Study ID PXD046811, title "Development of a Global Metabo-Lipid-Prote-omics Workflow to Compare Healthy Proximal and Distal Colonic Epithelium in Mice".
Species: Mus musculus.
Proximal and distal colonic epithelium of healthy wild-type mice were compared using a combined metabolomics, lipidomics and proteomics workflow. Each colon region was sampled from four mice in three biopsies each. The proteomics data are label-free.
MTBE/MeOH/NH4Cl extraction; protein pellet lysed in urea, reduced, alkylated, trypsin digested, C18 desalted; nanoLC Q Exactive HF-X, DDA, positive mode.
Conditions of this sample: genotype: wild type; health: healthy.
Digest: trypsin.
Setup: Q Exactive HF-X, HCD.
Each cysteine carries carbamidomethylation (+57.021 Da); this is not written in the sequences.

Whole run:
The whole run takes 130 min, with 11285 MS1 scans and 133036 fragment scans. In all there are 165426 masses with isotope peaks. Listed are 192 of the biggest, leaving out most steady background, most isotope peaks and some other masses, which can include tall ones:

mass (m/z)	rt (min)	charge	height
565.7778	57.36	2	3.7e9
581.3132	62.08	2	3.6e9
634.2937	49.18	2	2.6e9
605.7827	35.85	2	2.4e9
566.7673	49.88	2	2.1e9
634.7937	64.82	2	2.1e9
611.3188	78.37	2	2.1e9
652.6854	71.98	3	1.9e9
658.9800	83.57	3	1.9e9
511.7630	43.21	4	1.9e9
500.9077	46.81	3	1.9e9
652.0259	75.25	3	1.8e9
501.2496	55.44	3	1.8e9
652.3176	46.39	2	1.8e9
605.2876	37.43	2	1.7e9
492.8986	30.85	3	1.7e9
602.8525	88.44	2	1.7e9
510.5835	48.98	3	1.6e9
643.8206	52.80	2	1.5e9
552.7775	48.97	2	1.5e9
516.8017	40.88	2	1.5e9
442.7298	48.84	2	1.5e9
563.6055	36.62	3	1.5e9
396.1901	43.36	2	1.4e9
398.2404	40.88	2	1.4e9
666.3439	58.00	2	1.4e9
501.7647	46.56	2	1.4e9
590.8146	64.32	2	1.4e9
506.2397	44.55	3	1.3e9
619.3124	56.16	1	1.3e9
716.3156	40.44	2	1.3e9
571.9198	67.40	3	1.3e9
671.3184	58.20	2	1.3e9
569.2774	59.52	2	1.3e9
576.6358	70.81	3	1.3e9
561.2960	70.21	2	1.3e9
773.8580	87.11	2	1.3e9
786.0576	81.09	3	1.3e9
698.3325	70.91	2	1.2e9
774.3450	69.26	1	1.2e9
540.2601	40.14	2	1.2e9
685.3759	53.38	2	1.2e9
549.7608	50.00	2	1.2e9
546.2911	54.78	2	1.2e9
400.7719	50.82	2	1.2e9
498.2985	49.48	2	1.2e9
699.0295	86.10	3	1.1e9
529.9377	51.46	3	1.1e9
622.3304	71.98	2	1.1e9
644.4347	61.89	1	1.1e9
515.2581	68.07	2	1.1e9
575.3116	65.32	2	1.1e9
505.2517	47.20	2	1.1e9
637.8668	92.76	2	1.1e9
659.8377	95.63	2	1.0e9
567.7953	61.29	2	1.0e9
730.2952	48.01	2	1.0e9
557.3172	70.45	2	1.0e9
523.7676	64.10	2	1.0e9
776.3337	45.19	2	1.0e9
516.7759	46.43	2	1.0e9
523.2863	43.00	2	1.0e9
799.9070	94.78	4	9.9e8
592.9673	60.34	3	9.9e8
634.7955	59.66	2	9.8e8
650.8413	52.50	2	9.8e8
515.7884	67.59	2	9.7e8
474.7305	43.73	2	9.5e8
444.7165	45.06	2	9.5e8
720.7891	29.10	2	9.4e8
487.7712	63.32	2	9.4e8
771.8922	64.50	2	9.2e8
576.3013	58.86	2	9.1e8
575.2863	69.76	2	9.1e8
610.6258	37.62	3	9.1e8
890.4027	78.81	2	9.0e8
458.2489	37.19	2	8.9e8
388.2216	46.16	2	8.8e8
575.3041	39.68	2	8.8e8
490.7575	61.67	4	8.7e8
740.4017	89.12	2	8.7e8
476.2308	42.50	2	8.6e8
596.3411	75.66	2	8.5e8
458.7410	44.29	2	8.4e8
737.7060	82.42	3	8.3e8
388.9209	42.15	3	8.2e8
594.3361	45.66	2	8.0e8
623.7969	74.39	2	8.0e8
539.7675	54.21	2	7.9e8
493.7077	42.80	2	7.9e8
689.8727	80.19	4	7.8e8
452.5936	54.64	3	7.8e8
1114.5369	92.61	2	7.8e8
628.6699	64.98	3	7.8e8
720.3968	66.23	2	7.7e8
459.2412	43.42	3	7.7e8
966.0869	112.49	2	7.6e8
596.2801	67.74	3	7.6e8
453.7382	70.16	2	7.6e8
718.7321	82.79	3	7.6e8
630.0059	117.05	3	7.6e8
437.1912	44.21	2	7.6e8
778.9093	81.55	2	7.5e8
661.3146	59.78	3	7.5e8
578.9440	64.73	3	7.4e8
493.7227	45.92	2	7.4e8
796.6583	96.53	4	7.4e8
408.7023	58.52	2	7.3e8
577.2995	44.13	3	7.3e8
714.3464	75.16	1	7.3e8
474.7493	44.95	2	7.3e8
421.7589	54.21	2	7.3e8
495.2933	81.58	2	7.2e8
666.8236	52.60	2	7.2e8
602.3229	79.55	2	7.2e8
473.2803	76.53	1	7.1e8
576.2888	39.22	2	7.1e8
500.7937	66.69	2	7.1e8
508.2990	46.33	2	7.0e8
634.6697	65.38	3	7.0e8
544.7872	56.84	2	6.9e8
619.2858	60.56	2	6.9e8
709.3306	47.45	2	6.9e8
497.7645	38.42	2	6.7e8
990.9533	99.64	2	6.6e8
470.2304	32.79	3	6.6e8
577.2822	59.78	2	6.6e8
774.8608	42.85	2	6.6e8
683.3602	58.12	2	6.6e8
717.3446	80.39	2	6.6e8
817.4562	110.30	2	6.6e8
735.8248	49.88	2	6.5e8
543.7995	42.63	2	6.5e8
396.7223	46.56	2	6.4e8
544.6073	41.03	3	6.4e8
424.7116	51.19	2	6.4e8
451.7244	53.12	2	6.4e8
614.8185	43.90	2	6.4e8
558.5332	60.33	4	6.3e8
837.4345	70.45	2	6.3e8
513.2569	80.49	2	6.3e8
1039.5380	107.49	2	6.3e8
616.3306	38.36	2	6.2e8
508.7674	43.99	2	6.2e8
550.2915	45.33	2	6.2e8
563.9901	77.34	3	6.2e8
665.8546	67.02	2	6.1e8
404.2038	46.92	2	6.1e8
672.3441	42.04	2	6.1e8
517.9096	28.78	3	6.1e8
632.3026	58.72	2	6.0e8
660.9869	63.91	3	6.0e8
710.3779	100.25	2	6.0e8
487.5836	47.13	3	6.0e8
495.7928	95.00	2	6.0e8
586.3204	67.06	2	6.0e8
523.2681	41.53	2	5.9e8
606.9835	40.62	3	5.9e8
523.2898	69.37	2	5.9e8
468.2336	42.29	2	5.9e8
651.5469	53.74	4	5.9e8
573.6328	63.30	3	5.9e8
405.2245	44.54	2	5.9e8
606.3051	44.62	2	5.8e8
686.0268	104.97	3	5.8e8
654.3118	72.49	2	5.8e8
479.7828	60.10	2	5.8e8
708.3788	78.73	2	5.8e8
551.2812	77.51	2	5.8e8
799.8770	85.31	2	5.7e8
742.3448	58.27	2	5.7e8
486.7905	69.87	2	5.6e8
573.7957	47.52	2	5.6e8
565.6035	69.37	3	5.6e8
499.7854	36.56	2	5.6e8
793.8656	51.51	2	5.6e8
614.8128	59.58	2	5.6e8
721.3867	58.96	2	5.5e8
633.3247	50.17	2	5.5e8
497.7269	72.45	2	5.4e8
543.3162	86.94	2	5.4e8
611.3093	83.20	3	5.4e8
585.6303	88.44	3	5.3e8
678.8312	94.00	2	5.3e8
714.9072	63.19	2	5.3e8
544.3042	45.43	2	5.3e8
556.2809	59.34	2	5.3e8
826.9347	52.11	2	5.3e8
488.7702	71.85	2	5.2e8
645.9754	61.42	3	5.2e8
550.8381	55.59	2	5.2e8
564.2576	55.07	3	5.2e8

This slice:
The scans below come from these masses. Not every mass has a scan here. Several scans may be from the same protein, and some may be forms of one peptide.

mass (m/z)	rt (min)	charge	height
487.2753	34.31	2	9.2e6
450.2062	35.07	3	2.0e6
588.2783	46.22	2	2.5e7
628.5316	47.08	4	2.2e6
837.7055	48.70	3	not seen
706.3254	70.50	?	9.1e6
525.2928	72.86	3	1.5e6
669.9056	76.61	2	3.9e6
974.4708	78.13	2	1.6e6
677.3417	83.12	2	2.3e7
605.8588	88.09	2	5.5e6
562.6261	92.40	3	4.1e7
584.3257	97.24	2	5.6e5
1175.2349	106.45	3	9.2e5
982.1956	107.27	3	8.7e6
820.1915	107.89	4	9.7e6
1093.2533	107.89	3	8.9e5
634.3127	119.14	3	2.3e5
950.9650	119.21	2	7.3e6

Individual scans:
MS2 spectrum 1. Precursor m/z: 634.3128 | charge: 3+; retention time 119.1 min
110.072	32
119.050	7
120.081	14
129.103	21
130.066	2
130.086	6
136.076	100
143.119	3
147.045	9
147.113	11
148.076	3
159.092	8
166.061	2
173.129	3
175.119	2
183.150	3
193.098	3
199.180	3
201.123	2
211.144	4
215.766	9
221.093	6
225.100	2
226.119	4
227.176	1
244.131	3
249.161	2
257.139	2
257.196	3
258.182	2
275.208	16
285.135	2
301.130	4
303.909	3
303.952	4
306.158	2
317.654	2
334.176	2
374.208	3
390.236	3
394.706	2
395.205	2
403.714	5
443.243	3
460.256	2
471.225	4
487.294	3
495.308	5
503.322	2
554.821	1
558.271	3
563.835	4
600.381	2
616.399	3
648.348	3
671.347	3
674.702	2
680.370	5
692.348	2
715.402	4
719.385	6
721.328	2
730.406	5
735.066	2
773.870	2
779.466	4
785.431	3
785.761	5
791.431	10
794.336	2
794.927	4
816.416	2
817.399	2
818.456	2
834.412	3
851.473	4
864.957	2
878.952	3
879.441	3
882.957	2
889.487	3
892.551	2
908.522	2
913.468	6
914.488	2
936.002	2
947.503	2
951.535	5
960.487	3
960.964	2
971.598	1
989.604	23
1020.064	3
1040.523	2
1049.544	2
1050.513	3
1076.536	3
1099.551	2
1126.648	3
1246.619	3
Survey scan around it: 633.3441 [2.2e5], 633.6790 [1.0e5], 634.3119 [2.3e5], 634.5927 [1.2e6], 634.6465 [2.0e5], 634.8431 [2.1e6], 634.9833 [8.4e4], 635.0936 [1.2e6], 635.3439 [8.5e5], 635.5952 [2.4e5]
Candidate: YGQCWVFAAVACTVLR
How sure: fairly confident
Assigned peaks: 175.119 is y1 +R | 648.348 is y5 | 719.385 is y6 +A | 818.456 is y7 +V | 889.487 is y8 +A | 221.093 is b2 +YG | 794.336 is b6 | 193.098 is a2 | 120.081 is immonium F | 136.076 is immonium Y | 159.092 is immonium W
Probably mixed in: YGLYHSLLEWFHPLYLLDKK, 4+, precursor 634.59. Ions: 147.113 is y1 | 275.208 is y2 | 334.176 is b3 | 390.236 is y3 | 503.322 is y4 | 616.399 is y5 | 721.328 is b6 | 779.466 is y6 | 834.412 is b7 | 892.551 is y7 | 947.503 is b8 | 989.604 is y8 | 1076.536 is b9

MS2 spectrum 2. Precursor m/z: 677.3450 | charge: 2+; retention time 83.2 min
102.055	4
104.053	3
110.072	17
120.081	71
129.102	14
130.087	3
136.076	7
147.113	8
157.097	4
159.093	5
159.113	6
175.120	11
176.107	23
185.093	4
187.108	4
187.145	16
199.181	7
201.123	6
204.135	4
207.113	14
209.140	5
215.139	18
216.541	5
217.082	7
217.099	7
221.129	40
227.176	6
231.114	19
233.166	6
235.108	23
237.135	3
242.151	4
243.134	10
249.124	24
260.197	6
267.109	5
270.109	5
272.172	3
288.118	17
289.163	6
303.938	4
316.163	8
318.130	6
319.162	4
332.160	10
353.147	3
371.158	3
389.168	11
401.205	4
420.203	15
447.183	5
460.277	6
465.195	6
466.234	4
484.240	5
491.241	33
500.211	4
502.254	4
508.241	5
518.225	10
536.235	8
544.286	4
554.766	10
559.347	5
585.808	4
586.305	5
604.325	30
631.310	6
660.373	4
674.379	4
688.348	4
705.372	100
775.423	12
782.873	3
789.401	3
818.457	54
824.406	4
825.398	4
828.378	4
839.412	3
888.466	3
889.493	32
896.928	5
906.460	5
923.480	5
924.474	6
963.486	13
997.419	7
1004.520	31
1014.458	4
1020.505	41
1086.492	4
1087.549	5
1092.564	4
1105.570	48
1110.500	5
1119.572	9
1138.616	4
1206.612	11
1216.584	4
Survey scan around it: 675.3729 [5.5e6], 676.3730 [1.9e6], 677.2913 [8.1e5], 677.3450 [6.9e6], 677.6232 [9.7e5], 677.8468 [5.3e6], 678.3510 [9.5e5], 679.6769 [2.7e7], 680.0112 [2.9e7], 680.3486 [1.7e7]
Candidate: FTTDAITLAMNR
How sure: fairly confident
Assigned peaks: 175.120 is y1 +R | 289.163 is y2 +N | 420.203 is y3 +M | 491.241 is y4 +A | 604.325 is y5 +L | 705.372 is y6 +T | 818.457 is y7 +I | 889.493 is y8 +A | 1004.520 is y9 +D | 1105.570 is y10 +T | 1206.612 is y11 +T | 249.124 is b2 +FT | 465.195 is b4 +TD | 536.235 is b5 +A | 688.348 is y6-NH3 | 1087.549 is y10-H2O | 544.286 is y10-H2O^2 | 231.114 is b2-H2O | 332.160 is b3-H2O | 518.225 is b5-H2O | 631.310 is b6-H2O | 221.129 is a2 | 508.241 is a5 | 187.145 is internal-IT-CO | 215.139 is internal-IT | 217.082 is internal-TD | 270.109 is internal-TDA-H2O | 288.118 is internal-TDA | 318.130 is internal-TTD | 389.168 is internal-TTDA | 401.205 is internal-TDAI | 104.053 is immonium M | 120.081 is immonium F

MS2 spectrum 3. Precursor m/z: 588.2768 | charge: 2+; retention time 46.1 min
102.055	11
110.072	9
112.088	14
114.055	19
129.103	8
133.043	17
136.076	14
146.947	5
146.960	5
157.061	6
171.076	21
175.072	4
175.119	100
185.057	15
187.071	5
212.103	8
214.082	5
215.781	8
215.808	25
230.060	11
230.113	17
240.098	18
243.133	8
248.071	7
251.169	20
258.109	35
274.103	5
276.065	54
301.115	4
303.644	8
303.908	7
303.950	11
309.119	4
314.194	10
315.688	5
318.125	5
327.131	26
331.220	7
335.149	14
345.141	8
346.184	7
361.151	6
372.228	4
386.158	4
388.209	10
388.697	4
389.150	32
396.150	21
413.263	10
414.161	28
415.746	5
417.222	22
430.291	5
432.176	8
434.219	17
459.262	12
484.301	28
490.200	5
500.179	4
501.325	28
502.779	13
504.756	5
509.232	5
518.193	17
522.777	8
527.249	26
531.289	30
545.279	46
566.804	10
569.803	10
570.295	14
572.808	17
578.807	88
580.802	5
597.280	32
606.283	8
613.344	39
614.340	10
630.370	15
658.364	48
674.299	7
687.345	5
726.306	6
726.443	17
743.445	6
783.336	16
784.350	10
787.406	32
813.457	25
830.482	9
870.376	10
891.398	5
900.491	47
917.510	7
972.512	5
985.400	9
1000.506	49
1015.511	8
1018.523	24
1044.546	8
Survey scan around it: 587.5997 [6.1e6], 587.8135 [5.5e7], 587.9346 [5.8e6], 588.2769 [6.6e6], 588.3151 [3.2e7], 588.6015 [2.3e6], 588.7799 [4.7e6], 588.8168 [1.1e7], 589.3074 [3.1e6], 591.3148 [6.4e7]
Candidate: CDLEIQANGR
How sure: confident
Assigned peaks: 175.119 is y1 +R | 346.184 is y3 +NG | 417.222 is y4 +A | 545.279 is y5 +Q | 658.364 is y6 +I | 787.406 is y7 +E | 900.491 is y8 +L | 1015.511 is y9 +D | 276.065 is b2 +CD | 389.150 is b3 +L | 518.193 is b4 +E | 500.179 is b4-H2O | 133.043 is a1 | 248.071 is a2 | 361.151 is a3 | 490.200 is a4 | 102.055 is immonium E | 112.088 is immonium R-NH3
Probably mixed in: LHHMSVADSGEYVCR, 3+, precursor 587.60. Ions: 335.149 is y2 | 388.209 is b3 | 434.219 is y3 | 597.280 is y4 | 606.283 is b5 | 870.376 is y7 | 985.400 is y8

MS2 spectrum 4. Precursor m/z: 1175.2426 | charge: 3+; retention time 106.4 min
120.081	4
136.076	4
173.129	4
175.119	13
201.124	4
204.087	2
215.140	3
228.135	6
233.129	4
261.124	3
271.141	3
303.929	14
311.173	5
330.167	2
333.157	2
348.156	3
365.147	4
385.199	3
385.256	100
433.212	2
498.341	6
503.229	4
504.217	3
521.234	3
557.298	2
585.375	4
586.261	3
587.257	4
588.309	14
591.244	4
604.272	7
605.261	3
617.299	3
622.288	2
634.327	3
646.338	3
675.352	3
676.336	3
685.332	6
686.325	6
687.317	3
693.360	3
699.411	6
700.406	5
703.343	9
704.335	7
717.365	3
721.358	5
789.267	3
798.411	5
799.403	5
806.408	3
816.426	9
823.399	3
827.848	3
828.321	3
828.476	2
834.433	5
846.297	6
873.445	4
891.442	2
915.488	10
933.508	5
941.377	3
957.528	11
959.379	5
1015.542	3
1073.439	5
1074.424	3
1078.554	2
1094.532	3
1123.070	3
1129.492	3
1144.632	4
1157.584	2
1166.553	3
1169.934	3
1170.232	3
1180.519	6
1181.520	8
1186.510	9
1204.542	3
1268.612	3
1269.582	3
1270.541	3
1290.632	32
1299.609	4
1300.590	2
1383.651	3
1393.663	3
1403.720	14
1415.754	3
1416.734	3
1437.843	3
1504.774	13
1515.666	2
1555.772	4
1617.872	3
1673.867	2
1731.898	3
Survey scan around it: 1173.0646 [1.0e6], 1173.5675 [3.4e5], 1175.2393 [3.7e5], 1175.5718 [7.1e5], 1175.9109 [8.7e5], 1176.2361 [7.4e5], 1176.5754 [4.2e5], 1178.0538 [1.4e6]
Candidate: TVSYNGVLGPECGTEDINLTLDPYSENSIPLR
How sure: confident
Assigned peaks: 175.119 is y1 +R | 385.256 is y3 +PL | 498.341 is y4 +I | 585.375 is y5 +S | 699.411 is y6 +N | 915.488 is y8 +SE | 1078.554 is y9 +Y | 588.309 is y10^2 +P | 1290.632 is y11 +D | 1403.720 is y12 +L | 1504.774 is y13 +T | 1617.872 is y14 +L | 1731.898 is y15 +N | 1268.612 is y22^2 | 201.124 is b2 +TV | 622.288 is b6 | 721.358 is b7 +V | 834.433 is b8 +L | 891.442 is b9 +G | 1157.584 is y10-H2O | 693.360 is y12-H2O^2 | 1393.663 is y25-NH3^2 | 433.212 is b4-H2O | 604.272 is b6-H2O | 605.261 is b6-NH3 | 703.343 is b7-H2O | 704.335 is b7-NH3 | 816.426 is b8-H2O | 873.445 is b9-H2O | 173.129 is a2 | 215.140 is internal-LT | 228.135 is internal-IN | 233.129 is internal-PY-CO | 261.124 is internal-PY | 271.141 is internal-NGV | 330.167 is internal-TLD | 348.156 is internal-PYS | 365.147 is internal-SYN | 591.244 is internal-PYSEN | 136.076 is immonium Y

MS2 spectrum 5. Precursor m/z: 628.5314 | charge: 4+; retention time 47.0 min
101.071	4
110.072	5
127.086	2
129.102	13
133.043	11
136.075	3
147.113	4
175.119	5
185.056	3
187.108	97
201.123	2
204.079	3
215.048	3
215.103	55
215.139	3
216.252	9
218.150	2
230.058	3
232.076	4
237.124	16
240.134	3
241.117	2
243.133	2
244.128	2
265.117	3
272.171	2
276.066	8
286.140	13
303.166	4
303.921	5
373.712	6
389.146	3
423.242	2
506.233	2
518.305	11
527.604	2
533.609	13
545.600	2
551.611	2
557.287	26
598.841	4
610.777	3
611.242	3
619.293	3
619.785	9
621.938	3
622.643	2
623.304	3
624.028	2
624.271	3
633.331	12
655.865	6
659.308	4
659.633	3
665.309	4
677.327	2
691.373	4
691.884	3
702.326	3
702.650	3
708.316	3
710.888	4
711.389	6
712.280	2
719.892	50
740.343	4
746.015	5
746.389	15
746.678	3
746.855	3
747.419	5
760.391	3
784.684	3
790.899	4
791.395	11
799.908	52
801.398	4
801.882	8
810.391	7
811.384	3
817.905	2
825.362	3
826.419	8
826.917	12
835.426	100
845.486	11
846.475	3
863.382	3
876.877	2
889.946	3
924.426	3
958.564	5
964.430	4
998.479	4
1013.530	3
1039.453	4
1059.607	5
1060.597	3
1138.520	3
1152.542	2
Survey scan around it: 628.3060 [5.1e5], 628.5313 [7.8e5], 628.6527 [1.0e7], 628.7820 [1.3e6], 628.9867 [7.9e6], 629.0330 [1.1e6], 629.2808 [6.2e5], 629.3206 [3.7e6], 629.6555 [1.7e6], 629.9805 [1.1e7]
Candidate: CDLEIQAN[Deamidated]GRDHHTADLCQEK
How sure: tentative
Assigned peaks: 147.113 is y1 +K | 677.327 is y5 | 863.382 is y7 +AD | 964.430 is y8 +T | 619.785 is y10^2 +HH | 876.877 is y15^2 | 665.309 is y17^3 +IQ | 708.316 is y18^3 +E | 746.015 is y19^3 +L | 276.066 is b2 +CD | 389.146 is b3 +L | 129.102 is y1-H2O | 659.308 is y5-H2O | 610.777 is y10-H2O^2 | 133.043 is a1 | 624.028 is precursor-H2O^4 | 624.271 is precursor-NH3^4 | 101.071 is immonium Q | 110.072 is immonium H

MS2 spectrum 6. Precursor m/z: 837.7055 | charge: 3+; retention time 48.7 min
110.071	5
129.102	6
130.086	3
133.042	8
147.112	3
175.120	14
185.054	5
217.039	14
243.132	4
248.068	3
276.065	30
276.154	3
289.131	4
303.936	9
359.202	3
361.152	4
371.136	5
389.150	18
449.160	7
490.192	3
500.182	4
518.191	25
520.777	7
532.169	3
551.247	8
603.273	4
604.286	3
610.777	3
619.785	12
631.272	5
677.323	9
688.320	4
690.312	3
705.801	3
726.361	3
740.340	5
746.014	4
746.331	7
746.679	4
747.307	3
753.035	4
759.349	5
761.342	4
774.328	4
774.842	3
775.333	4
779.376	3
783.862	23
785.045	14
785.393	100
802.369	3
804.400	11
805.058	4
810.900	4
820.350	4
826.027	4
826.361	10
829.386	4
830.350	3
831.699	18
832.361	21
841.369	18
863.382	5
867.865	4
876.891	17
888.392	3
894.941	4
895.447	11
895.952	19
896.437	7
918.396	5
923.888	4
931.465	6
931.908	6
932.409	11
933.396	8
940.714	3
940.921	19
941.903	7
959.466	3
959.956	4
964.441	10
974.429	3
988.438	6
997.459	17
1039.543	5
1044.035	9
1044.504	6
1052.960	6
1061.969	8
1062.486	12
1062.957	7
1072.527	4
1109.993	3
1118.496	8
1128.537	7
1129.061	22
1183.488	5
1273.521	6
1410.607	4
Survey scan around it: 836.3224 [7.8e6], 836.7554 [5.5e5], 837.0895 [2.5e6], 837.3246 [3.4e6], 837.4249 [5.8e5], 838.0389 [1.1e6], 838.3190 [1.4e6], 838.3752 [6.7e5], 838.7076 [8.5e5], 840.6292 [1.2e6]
Relative to scan 3, this peptide measures about 1335.56 Da heavier. The peaks in common include that scan's b2, b3 and b4.
Candidate: CDLEIQAN[Deamidated]GRDHHTADLCQEK
How sure: confident
Assigned peaks: 147.112 is y1 +K | 276.154 is y2 +E | 677.323 is y5 +LCQ | 863.382 is y7 +AD | 964.441 is y8 +T | 551.247 is y9^2 +H | 619.785 is y10^2 +H | 783.862 is y13^2 +GRD | 841.369 is y14^2 +N[Deamidated] | 876.891 is y15^2 +A | 940.921 is y16^2 +Q | 997.459 is y17^2 +I | 1061.969 is y18^2 +E | 746.014 is y19^3 +L | 276.065 is b2 +CD | 389.150 is b3 +L | 518.191 is b4 +E | 631.272 is b5 +I | 759.349 is b6 +Q | 1410.607 is b12 | 705.801 is b12^2 | 774.328 is b13^2 +H | 974.429 is b17^2 | 1118.496 is b19^2 +CQ | 129.102 is y1-H2O | 130.086 is y1-NH3 | 775.333 is y6-NH3 | 610.777 is y10-H2O^2 | 746.331 is y12-H2O^2 | 774.842 is y13-H2O^2 | 832.361 is y14-H2O^2 | 931.908 is y16-H2O^2 | 932.409 is y16-NH3^2 | 988.438 is y17-H2O^2 | 1052.960 is y18-H2O^2 | 1109.993 is y19-NH3^2 | 371.136 is b3-H2O | 500.182 is b4-H2O | 133.042 is a1 | 248.068 is a2 | 361.152 is a3 | 490.192 is a4 | 831.699 is precursor-H2O^3 | 243.132 is internal-LE | 110.071 is immonium H

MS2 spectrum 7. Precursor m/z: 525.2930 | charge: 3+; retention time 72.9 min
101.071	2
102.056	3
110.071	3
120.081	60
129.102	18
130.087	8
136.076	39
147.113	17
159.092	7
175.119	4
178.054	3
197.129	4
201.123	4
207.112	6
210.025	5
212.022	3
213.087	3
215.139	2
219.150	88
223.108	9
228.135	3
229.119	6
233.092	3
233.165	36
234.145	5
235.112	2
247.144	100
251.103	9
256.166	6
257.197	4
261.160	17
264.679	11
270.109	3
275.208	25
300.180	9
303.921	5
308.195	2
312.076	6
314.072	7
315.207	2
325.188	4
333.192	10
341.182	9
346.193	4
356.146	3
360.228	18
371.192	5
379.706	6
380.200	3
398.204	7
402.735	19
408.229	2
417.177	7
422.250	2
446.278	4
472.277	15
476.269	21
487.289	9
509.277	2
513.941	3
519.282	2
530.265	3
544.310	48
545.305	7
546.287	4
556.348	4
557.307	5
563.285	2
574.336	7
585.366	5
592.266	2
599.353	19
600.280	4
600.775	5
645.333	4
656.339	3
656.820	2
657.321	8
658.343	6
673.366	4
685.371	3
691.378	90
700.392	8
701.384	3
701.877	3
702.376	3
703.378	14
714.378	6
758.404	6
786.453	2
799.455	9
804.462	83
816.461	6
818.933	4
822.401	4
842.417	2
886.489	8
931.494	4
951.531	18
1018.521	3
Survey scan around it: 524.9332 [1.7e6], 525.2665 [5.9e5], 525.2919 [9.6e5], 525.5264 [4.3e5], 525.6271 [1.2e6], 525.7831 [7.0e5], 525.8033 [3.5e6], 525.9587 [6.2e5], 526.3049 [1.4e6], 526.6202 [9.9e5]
Candidate: KKEAVSDLEQLWK
How sure: fairly confident
Assigned peaks: 147.113 is y1 +K | 333.192 is y2 +W | 446.278 is y3 +L | 574.336 is y4 +Q | 703.378 is y5 +E | 816.461 is y6 +L | 931.494 is y7 +D | 1018.521 is y8 +S | 257.197 is b2 +KK | 129.102 is b2^2 | 556.348 is b5 +EAV | 758.404 is b7 +SD | 379.706 is b7^2 | 714.378 is b12^2 | 130.087 is y1-NH3 | 557.307 is y4-NH3 | 685.371 is y5-H2O | 371.192 is b7-NH3^2 | 519.282 is precursor-H2O^3 | 101.071 is immonium Q | 102.056 is immonium E | 159.092 is immonium W

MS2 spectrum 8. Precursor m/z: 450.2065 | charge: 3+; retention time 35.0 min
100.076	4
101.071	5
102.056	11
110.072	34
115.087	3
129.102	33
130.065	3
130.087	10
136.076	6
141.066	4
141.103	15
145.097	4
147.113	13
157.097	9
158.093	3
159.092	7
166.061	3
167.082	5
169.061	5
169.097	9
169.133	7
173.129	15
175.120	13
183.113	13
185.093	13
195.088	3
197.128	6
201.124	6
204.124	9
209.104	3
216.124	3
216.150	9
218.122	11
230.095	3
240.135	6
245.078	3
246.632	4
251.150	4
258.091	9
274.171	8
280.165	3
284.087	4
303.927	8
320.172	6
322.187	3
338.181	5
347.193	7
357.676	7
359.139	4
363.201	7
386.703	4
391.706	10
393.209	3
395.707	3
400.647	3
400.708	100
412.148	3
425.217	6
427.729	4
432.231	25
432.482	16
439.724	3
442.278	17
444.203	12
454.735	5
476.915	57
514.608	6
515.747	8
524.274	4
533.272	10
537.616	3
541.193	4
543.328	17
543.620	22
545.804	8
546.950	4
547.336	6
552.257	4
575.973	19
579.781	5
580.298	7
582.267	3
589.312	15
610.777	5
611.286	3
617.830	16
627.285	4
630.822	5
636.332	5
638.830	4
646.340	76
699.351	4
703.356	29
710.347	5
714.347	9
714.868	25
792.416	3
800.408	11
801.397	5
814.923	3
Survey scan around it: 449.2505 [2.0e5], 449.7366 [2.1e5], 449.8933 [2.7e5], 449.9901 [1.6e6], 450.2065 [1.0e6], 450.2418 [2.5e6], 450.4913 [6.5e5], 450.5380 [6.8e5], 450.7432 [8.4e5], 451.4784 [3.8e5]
Candidate: QGDEEEKWAEK
How sure: fairly confident
Assigned peaks: 147.113 is y1 +K | 347.193 is y3 +AE | 533.272 is y4 +W | 395.707 is y6^2 +EK | 582.267 is y9^2 +DEE | 610.777 is y10^2 +G | 129.102 is y1-H2O | 130.087 is y1-NH3 | 322.187 is y5-H2O^2 | 386.703 is y6-H2O^2 | 515.747 is y8-H2O^2 | 169.061 is b2-NH3 | 284.087 is b3-NH3 | 412.148 is b4-H2O | 541.193 is b5-H2O | 101.071 is a1 | 158.093 is a2 | 444.203 is precursor-H2O^3 | 102.056 is immonium E | 159.092 is immonium W

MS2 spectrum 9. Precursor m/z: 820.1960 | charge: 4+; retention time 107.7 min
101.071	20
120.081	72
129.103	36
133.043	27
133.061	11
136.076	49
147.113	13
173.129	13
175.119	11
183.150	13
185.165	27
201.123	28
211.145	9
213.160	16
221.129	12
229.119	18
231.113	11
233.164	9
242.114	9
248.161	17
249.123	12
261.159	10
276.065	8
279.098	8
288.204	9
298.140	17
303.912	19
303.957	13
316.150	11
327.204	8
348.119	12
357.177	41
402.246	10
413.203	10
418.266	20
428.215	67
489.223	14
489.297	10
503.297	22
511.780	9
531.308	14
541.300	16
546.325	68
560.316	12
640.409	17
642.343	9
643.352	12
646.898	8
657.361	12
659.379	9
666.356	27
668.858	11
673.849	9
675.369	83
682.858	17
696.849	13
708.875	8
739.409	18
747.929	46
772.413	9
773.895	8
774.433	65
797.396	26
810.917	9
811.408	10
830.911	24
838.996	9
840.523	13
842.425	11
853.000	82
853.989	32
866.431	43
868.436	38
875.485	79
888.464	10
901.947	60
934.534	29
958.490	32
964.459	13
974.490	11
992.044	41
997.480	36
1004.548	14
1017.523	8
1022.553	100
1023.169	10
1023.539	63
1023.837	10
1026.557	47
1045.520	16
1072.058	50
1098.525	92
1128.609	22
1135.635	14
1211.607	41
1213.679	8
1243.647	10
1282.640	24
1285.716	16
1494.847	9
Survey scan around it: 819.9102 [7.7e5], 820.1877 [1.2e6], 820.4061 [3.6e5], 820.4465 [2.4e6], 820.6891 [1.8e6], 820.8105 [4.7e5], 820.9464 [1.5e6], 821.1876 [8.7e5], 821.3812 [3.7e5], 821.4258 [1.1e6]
Candidate: KLVAEVSLKNPLSDPLYDCIFTVEGAGLTK
How sure: fairly confident
Assigned peaks: 147.113 is y1 +K | 248.161 is y2 +T | 418.266 is y4 +GL | 546.325 is y6 +GA | 675.369 is y7 +E | 774.433 is y8 +V | 875.485 is y9 +T | 1022.553 is y10 +F | 511.780 is y10^2 | 1135.635 is y11 +I | 640.409 is b6 | 840.523 is b8 +SL | 646.898 is b12^2 | 1494.847 is b14 +SD | 747.929 is b14^2 | 531.308 is b15^3 +P | 853.000 is b16^2 +L | 934.534 is b17^2 +Y | 992.044 is b18^2 +D | 1072.058 is b19^2 +C | 1128.609 is b20^2 +I | 129.103 is y1-H2O | 201.123 is y4-NH3^2 | 657.361 is y7-H2O | 1004.548 is y10-H2O | 696.849 is y13-H2O^2 | 739.409 is b14-NH3^2 | 1243.647 is b22-H2O^2 | 183.150 is internal-PL-CO | 185.165 is internal-LV-CO | 211.145 is internal-PL | 213.160 is internal-LV | 221.129 is internal-FT-CO | 231.113 is internal-FT-H2O | 233.164 is internal-IF-CO | 249.123 is internal-FT | 261.159 is internal-IF | 276.065 is internal-DC | 279.098 is internal-YD | 298.140 is internal-EVS-H2O | 316.150 is internal-EVS | 413.203 is internal-PLSD | 120.081 is immonium F | 133.043 is immonium C(cam) | 136.076 is immonium Y
Probably mixed in: DLQALTEAMYTNLR, 2+, precursor 819.91. Ions: 175.119 is y1 | 229.119 is b2 | 288.204 is y2 | 357.177 is b3 | 402.246 is y3 | 428.215 is b4 | 503.297 is y4 | 541.300 is b5 | 642.343 is b6 | 666.356 is y5 | 797.396 is y6 | 842.425 is b8 | 868.436 is y7 | 997.480 is y8 | 1098.525 is y9 | 1211.607 is y10 | 1282.640 is y11

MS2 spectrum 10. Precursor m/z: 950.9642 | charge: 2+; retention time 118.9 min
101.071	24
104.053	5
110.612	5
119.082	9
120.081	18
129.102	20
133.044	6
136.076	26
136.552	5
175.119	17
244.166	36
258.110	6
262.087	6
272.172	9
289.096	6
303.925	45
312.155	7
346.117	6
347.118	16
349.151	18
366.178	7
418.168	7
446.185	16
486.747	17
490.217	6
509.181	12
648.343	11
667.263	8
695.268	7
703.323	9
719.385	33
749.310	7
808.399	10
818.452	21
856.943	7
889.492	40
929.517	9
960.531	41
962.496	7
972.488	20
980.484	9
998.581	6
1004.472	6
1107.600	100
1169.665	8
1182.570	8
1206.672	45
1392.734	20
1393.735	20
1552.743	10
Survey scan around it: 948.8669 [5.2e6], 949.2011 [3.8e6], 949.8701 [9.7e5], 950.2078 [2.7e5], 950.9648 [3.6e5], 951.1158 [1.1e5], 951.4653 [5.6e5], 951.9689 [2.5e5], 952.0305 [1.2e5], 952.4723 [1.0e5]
Same neutral mass as scan 1, at another charge and at about the same time. The peaks in common include that scan's y1, y5, y6, y7 and y8.
Candidate: YGQCWVFAAVACTVLR
How sure: confident
Assigned peaks: 175.119 is y1 +R | 648.343 is y5 | 719.385 is y6 +A | 818.452 is y7 +V | 889.492 is y8 +A | 960.531 is y9 +A | 1107.600 is y10 +F | 1206.672 is y11 +V | 1392.734 is y12 +W | 349.151 is b3 +YGQ | 509.181 is b4 +C | 695.268 is b5 +W | 667.263 is a5 | 262.087 is internal-CT | 289.096 is internal-QC | 346.117 is internal-GQC | 347.118 is internal-CW | 446.185 is internal-CWV | 101.071 is immonium Q | 120.081 is immonium F | 133.044 is immonium C(cam) | 136.076 is immonium Y | 1393.735 is y12+i

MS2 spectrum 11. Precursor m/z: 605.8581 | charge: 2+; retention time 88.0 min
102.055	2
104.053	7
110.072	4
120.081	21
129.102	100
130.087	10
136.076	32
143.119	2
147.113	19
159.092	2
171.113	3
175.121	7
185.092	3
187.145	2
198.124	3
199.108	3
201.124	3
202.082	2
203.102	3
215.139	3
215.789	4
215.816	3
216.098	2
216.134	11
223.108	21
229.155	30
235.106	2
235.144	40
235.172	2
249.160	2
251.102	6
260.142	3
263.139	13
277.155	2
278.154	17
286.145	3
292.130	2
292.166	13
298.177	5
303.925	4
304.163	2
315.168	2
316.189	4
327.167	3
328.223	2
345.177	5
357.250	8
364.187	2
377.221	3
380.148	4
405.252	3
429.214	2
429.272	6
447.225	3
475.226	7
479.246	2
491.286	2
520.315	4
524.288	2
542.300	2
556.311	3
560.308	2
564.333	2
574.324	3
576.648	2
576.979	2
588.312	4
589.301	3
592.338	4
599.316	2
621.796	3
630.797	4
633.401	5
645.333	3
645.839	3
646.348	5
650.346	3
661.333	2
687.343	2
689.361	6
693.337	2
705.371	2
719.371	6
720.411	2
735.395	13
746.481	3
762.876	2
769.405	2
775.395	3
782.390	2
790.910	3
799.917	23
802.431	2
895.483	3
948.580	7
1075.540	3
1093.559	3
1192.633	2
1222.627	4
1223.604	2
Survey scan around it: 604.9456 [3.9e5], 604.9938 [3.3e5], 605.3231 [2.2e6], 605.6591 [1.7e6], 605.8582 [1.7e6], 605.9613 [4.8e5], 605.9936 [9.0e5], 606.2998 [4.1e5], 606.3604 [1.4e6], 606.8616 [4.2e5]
Candidate: YVTTLLYKPI
How sure: confident
Assigned peaks: 229.155 is y2 +PI | 357.250 is y3 +K | 520.315 is y4 +Y | 633.401 is y5 +L | 746.481 is y6 +L | 948.580 is y8 +TT | 263.139 is b2 +YV | 364.187 is b3 +T | 447.225 is b4-H2O | 560.308 is b5-H2O | 235.144 is a2 | 298.177 is internal-TTL-H2O | 316.189 is internal-TTL | 328.223 is internal-TLL | 405.252 is internal-LYK | 429.272 is internal-TTLL | 491.286 is internal-TLLY | 136.076 is immonium Y

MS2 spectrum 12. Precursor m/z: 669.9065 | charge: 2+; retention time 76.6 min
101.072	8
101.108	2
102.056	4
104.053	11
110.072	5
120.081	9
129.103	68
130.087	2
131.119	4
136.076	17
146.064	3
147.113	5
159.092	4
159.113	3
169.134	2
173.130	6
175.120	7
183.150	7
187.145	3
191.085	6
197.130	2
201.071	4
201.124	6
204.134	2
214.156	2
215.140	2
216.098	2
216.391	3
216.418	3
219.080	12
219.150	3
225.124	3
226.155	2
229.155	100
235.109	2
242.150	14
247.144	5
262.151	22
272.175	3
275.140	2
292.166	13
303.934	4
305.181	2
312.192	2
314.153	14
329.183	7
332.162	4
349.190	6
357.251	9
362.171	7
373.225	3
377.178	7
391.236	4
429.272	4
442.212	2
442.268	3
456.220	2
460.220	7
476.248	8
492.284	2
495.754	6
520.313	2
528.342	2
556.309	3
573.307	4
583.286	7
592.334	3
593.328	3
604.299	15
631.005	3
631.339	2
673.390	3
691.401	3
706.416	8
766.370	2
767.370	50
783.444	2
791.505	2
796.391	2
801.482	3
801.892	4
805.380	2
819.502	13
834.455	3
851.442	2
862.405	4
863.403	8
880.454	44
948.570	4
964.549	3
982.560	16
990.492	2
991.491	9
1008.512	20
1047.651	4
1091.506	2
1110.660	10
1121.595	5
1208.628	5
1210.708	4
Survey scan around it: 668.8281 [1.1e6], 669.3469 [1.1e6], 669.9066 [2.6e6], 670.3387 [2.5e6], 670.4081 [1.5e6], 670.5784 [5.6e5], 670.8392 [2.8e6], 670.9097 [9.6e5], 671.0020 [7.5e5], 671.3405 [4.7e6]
Compared with scan 11, this peptide measures about 128.10 Da heavier. Recurring here: scan 11's y2, y3, y4 and y8. Shifted by that mass: that scan's b2 to 391.236 (b3 here), b3 to 492.284 (b4 here).
Candidate: KYVTTLLYKPI
How sure: confident
Assigned peaks: 229.155 is y2 +PI | 357.251 is y3 +K | 520.313 is y4 +Y | 948.570 is y8 | 1047.651 is y9 +V | 1210.708 is y10 +Y | 292.166 is b2 +KY | 391.236 is b3 +V | 492.284 is b4 +T | 593.328 is b5 +T | 706.416 is b6 +L | 819.502 is b7 +L | 982.560 is b8 +Y | 1110.660 is b9 +K | 275.140 is b2-NH3 | 373.225 is b3-H2O | 801.482 is b7-H2O | 964.549 is b8-H2O | 101.108 is a1 | 791.505 is a7 | 429.272 is internal-TTLL | 136.076 is immonium Y
Probably mixed in: MSLQLYQVDSR, 2+, precursor 670.34. Ions: 175.120 is y1 | 219.080 is b2 | 262.151 is y2 | 332.162 is b3 | 377.178 is y3 | 460.220 is b4 | 476.248 is y4 | 573.307 is b5 | 767.370 is y6 | 880.454 is y7 | 1008.512 is y8 | 1121.595 is y9 | 1208.628 is y10

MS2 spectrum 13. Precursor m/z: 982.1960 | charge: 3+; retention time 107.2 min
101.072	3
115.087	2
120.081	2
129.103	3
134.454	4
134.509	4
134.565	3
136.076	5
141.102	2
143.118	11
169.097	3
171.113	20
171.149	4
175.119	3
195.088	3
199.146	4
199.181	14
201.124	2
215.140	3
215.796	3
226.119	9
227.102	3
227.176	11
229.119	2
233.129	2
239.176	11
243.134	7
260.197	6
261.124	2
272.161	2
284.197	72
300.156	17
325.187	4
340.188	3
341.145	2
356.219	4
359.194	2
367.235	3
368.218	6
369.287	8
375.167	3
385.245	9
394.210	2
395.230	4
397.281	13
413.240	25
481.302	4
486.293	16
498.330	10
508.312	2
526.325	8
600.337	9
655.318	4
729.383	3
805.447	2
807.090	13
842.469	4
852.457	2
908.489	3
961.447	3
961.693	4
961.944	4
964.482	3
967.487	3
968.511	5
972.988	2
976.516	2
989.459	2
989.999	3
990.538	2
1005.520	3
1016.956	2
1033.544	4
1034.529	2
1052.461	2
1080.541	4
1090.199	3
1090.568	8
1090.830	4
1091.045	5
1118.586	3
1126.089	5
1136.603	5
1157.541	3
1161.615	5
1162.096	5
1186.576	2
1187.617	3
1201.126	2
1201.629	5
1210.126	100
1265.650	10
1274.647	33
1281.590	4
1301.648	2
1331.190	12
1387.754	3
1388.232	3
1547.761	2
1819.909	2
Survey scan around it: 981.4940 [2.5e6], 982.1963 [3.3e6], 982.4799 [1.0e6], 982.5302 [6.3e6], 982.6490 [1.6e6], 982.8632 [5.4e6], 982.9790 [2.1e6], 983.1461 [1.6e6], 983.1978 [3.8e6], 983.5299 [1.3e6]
Candidate: GLLIEPAANSYLLAERDLYLENPEIK
How sure: confident
Assigned peaks: 260.197 is y2 +IK | 486.293 is y4 +PE | 600.337 is y5 +N | 729.383 is y6 +E | 842.469 is y7 +L | 1005.520 is y8 +Y | 908.489 is y15^2 | 1033.544 is y17^2 +SY | 1090.568 is y18^2 +N | 1126.089 is y19^2 +A | 1161.615 is y20^2 +A | 1210.126 is y21^2 +P | 1274.647 is y22^2 +E | 1331.190 is y23^2 +I | 1387.754 is y24^2 +L | 171.113 is b2 +GL | 284.197 is b3 +L | 397.281 is b4 +I | 526.325 is b5 +E | 129.103 is y1-H2O | 1201.126 is y21-H2O^2 | 1201.629 is y21-NH3^2 | 1265.650 is y22-H2O^2 | 508.312 is b5-H2O | 143.118 is a2 | 369.287 is a4 | 498.330 is a5 | 976.516 is precursor-NH3^3 | 141.102 is internal-PA-CO | 169.097 is internal-PA | 199.181 is internal-LL-CO | 201.124 is internal-DL-CO | 215.140 is internal-IE-CO | 227.102 is internal-EP | 227.176 is internal-LL | 229.119 is internal-DL | 243.134 is internal-IE | 340.188 is internal-IEP | 341.145 is internal-ENP | 356.219 is internal-LIE | 136.076 is immonium Y

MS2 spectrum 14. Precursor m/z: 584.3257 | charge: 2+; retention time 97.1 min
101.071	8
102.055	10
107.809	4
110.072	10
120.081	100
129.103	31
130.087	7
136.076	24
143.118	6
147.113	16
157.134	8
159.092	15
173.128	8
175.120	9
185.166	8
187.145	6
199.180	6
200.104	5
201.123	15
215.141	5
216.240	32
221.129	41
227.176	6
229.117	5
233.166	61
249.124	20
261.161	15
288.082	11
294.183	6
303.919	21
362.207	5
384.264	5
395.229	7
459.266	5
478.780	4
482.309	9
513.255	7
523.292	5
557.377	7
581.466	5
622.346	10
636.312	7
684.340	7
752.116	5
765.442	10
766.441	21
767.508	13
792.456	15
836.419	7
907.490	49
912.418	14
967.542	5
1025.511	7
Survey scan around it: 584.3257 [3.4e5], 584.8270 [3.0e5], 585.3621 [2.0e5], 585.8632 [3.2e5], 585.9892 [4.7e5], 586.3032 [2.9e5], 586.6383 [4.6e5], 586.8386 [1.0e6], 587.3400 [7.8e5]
Candidate: FLDGLVQTFK
How sure: confident
Assigned peaks: 147.113 is y1 +K | 294.183 is y2 +F | 395.229 is y3 +T | 523.292 is y4 +Q | 622.346 is y5 +V | 792.456 is y7 +GL | 907.490 is y8 +D | 261.161 is b2 +FL | 129.103 is y1-H2O | 130.087 is y1-NH3 | 233.166 is a2 | 101.071 is immonium Q | 120.081 is immonium F

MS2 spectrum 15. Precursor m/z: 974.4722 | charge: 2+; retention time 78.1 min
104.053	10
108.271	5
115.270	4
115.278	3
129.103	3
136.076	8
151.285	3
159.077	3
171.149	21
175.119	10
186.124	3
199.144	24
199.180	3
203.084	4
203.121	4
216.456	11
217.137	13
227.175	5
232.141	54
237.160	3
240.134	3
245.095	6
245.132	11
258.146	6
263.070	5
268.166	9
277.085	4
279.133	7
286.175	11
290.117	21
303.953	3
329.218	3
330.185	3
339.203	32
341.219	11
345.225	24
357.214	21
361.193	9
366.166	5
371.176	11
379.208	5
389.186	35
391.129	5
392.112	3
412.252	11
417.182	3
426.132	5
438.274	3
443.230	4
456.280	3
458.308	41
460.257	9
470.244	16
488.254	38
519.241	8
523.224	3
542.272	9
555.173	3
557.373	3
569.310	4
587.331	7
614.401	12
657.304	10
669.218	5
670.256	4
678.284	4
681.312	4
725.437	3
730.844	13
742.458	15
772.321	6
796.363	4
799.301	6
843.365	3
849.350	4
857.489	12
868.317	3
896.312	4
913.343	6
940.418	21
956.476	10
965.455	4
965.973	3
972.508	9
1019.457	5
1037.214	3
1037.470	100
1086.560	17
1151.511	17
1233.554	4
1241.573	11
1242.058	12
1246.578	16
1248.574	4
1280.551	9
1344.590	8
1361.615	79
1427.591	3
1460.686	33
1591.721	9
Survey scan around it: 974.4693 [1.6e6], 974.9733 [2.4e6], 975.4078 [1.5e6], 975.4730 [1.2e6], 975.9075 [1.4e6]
Candidate: VVSAMVN[Deamidated]CNDDQGVLLGR
How sure: confident
Assigned peaks: 175.119 is y1 +R | 232.141 is y2 +G | 345.225 is y3 +L | 458.308 is y4 +L | 557.373 is y5 +V | 614.401 is y6 +G | 742.458 is y7 +Q | 857.489 is y8 +D | 972.508 is y9 +D | 1086.560 is y10 +N | 1246.578 is y11 +C | 1361.615 is y12 +N[Deamidated] | 681.312 is y12^2 | 1460.686 is y13 +V | 730.844 is y13^2 | 1591.721 is y14 +M | 796.363 is y14^2 | 199.144 is b2 +VV | 286.175 is b3 +S | 357.214 is b4 +A | 488.254 is b5 +M | 587.331 is b6 +V | 725.437 is y7-NH3 | 1344.590 is y12-NH3 | 268.166 is b3-H2O | 339.203 is b4-H2O | 470.244 is b5-H2O | 569.310 is b6-H2O | 171.149 is a2 | 329.218 is a4 | 460.257 is a5 | 965.455 is precursor-H2O^2 | 159.077 is internal-SA | 199.180 is internal-LL-CO | 203.084 is internal-AM | 227.175 is internal-LL | 240.134 is internal-VSA-H2O | 258.146 is internal-VSA | 290.117 is internal-SAM | 389.186 is internal-VSAM | 417.182 is internal-AMVN[Deamidated] | 104.053 is immonium M

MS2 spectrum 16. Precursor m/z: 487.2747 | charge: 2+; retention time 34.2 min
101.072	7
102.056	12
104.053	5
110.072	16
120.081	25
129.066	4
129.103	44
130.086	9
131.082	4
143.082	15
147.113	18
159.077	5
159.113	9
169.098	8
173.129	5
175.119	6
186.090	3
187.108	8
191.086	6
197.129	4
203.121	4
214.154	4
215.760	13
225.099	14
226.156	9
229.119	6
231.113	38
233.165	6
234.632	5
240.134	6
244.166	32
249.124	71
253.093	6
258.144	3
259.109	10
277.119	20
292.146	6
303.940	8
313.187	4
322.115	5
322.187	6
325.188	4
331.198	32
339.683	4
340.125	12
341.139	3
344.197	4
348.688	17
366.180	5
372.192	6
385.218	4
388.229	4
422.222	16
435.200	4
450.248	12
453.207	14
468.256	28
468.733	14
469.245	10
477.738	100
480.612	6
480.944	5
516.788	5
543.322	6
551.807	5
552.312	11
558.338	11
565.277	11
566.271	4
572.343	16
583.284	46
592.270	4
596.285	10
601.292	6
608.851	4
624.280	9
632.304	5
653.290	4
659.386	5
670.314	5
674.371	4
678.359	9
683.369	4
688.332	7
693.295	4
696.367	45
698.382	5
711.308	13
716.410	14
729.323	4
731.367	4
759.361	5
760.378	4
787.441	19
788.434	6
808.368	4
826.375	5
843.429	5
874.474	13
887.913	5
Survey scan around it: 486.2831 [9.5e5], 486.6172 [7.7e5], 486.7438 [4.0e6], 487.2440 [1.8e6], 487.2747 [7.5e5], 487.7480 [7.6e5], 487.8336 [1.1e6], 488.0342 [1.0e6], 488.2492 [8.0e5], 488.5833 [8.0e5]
Candidate: VSAGTAVVNR
How sure: fairly confident
Assigned peaks: 175.119 is y1 +R | 388.229 is y3 +VN | 558.338 is y5 +AV | 659.386 is y6 +T | 716.410 is y7 +G | 787.441 is y8 +A | 874.474 is y9 +S | 187.108 is b2 +VS | 258.144 is b3 +A | 385.218 is y8-H2O^2 | 169.098 is b2-H2O | 240.134 is b3-H2O | 469.245 is b6-H2O | 159.113 is a2
Probably mixed in: EFIDHSPK, 2+, precursor 486.74. Ions: 147.113 is y1 | 244.166 is y2 | 277.119 is b2 | 331.198 is y3 | 468.256 is y4 | 583.284 is y5 | 696.367 is y6 | 729.323 is b6 | 826.375 is b7

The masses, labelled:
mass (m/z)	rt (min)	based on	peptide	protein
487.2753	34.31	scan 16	VSAGTAVVNR	Psmb9
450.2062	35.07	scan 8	QGDEEEKWAEK	Smad5 (or a close relative)
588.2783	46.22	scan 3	CDLEIQANGR	Tgm2
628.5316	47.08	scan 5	CDLEIQAN[Deamidated]GRDHHTADLCQEK (only a guess)	Tgm2, if the peptide is right
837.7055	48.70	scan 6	CDLEIQAN[Deamidated]GRDHHTADLCQEK	Tgm2
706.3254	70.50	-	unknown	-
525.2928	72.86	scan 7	KKEAVSDLEQLWK	Srp72
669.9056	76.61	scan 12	KYVTTLLYKPI	Prkab1 (or a close relative)
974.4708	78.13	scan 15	VVSAMVN[Deamidated]CNDDQGVLLGR	Tgm2
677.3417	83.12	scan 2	FTTDAITLAMNR	-
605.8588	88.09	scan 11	YVTTLLYKPI	Prkab1 (or a close relative)
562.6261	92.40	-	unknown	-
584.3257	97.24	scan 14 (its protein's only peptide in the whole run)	FLDGLVQTFK	Ptpn3 (rests on one peptide)
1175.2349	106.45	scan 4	TVSYNGVLGPECGTEDINLTLDPYSENSIPLR	Tgm2
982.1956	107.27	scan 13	GLLIEPAANSYLLAERDLYLENPEIK	Tgm2
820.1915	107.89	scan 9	KLVAEVSLKNPLSDPLYDCIFTVEGAGLTK	Tgm2
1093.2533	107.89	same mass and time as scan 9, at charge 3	KLVAEVSLKNPLSDPLYDCIFTVEGAGLTK	Tgm2
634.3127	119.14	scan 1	YGQCWVFAAVACTVLR	Tgm2
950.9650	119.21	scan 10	YGQCWVFAAVACTVLR	Tgm2

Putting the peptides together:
- Scans 1, 3, 4, 6, 9, 10, 13 and 15: 7 peptides of Protein-glutamine gamma-glutamyltransferase 2 (Tgm2, P21981). These scans cover residues 10-30, 223-240, 274-289, 513-544, 564-589 and 601-630 of its 686 residues. Scan 5 may belong here too.
- Scans 11 and 12: 2 peptides of 5'-AMP-activated protein kinase subunit beta-1 (Prkab1, Q9R078). These scans cover residues 260-270 of its 270 residues. Each could also come from a close relative.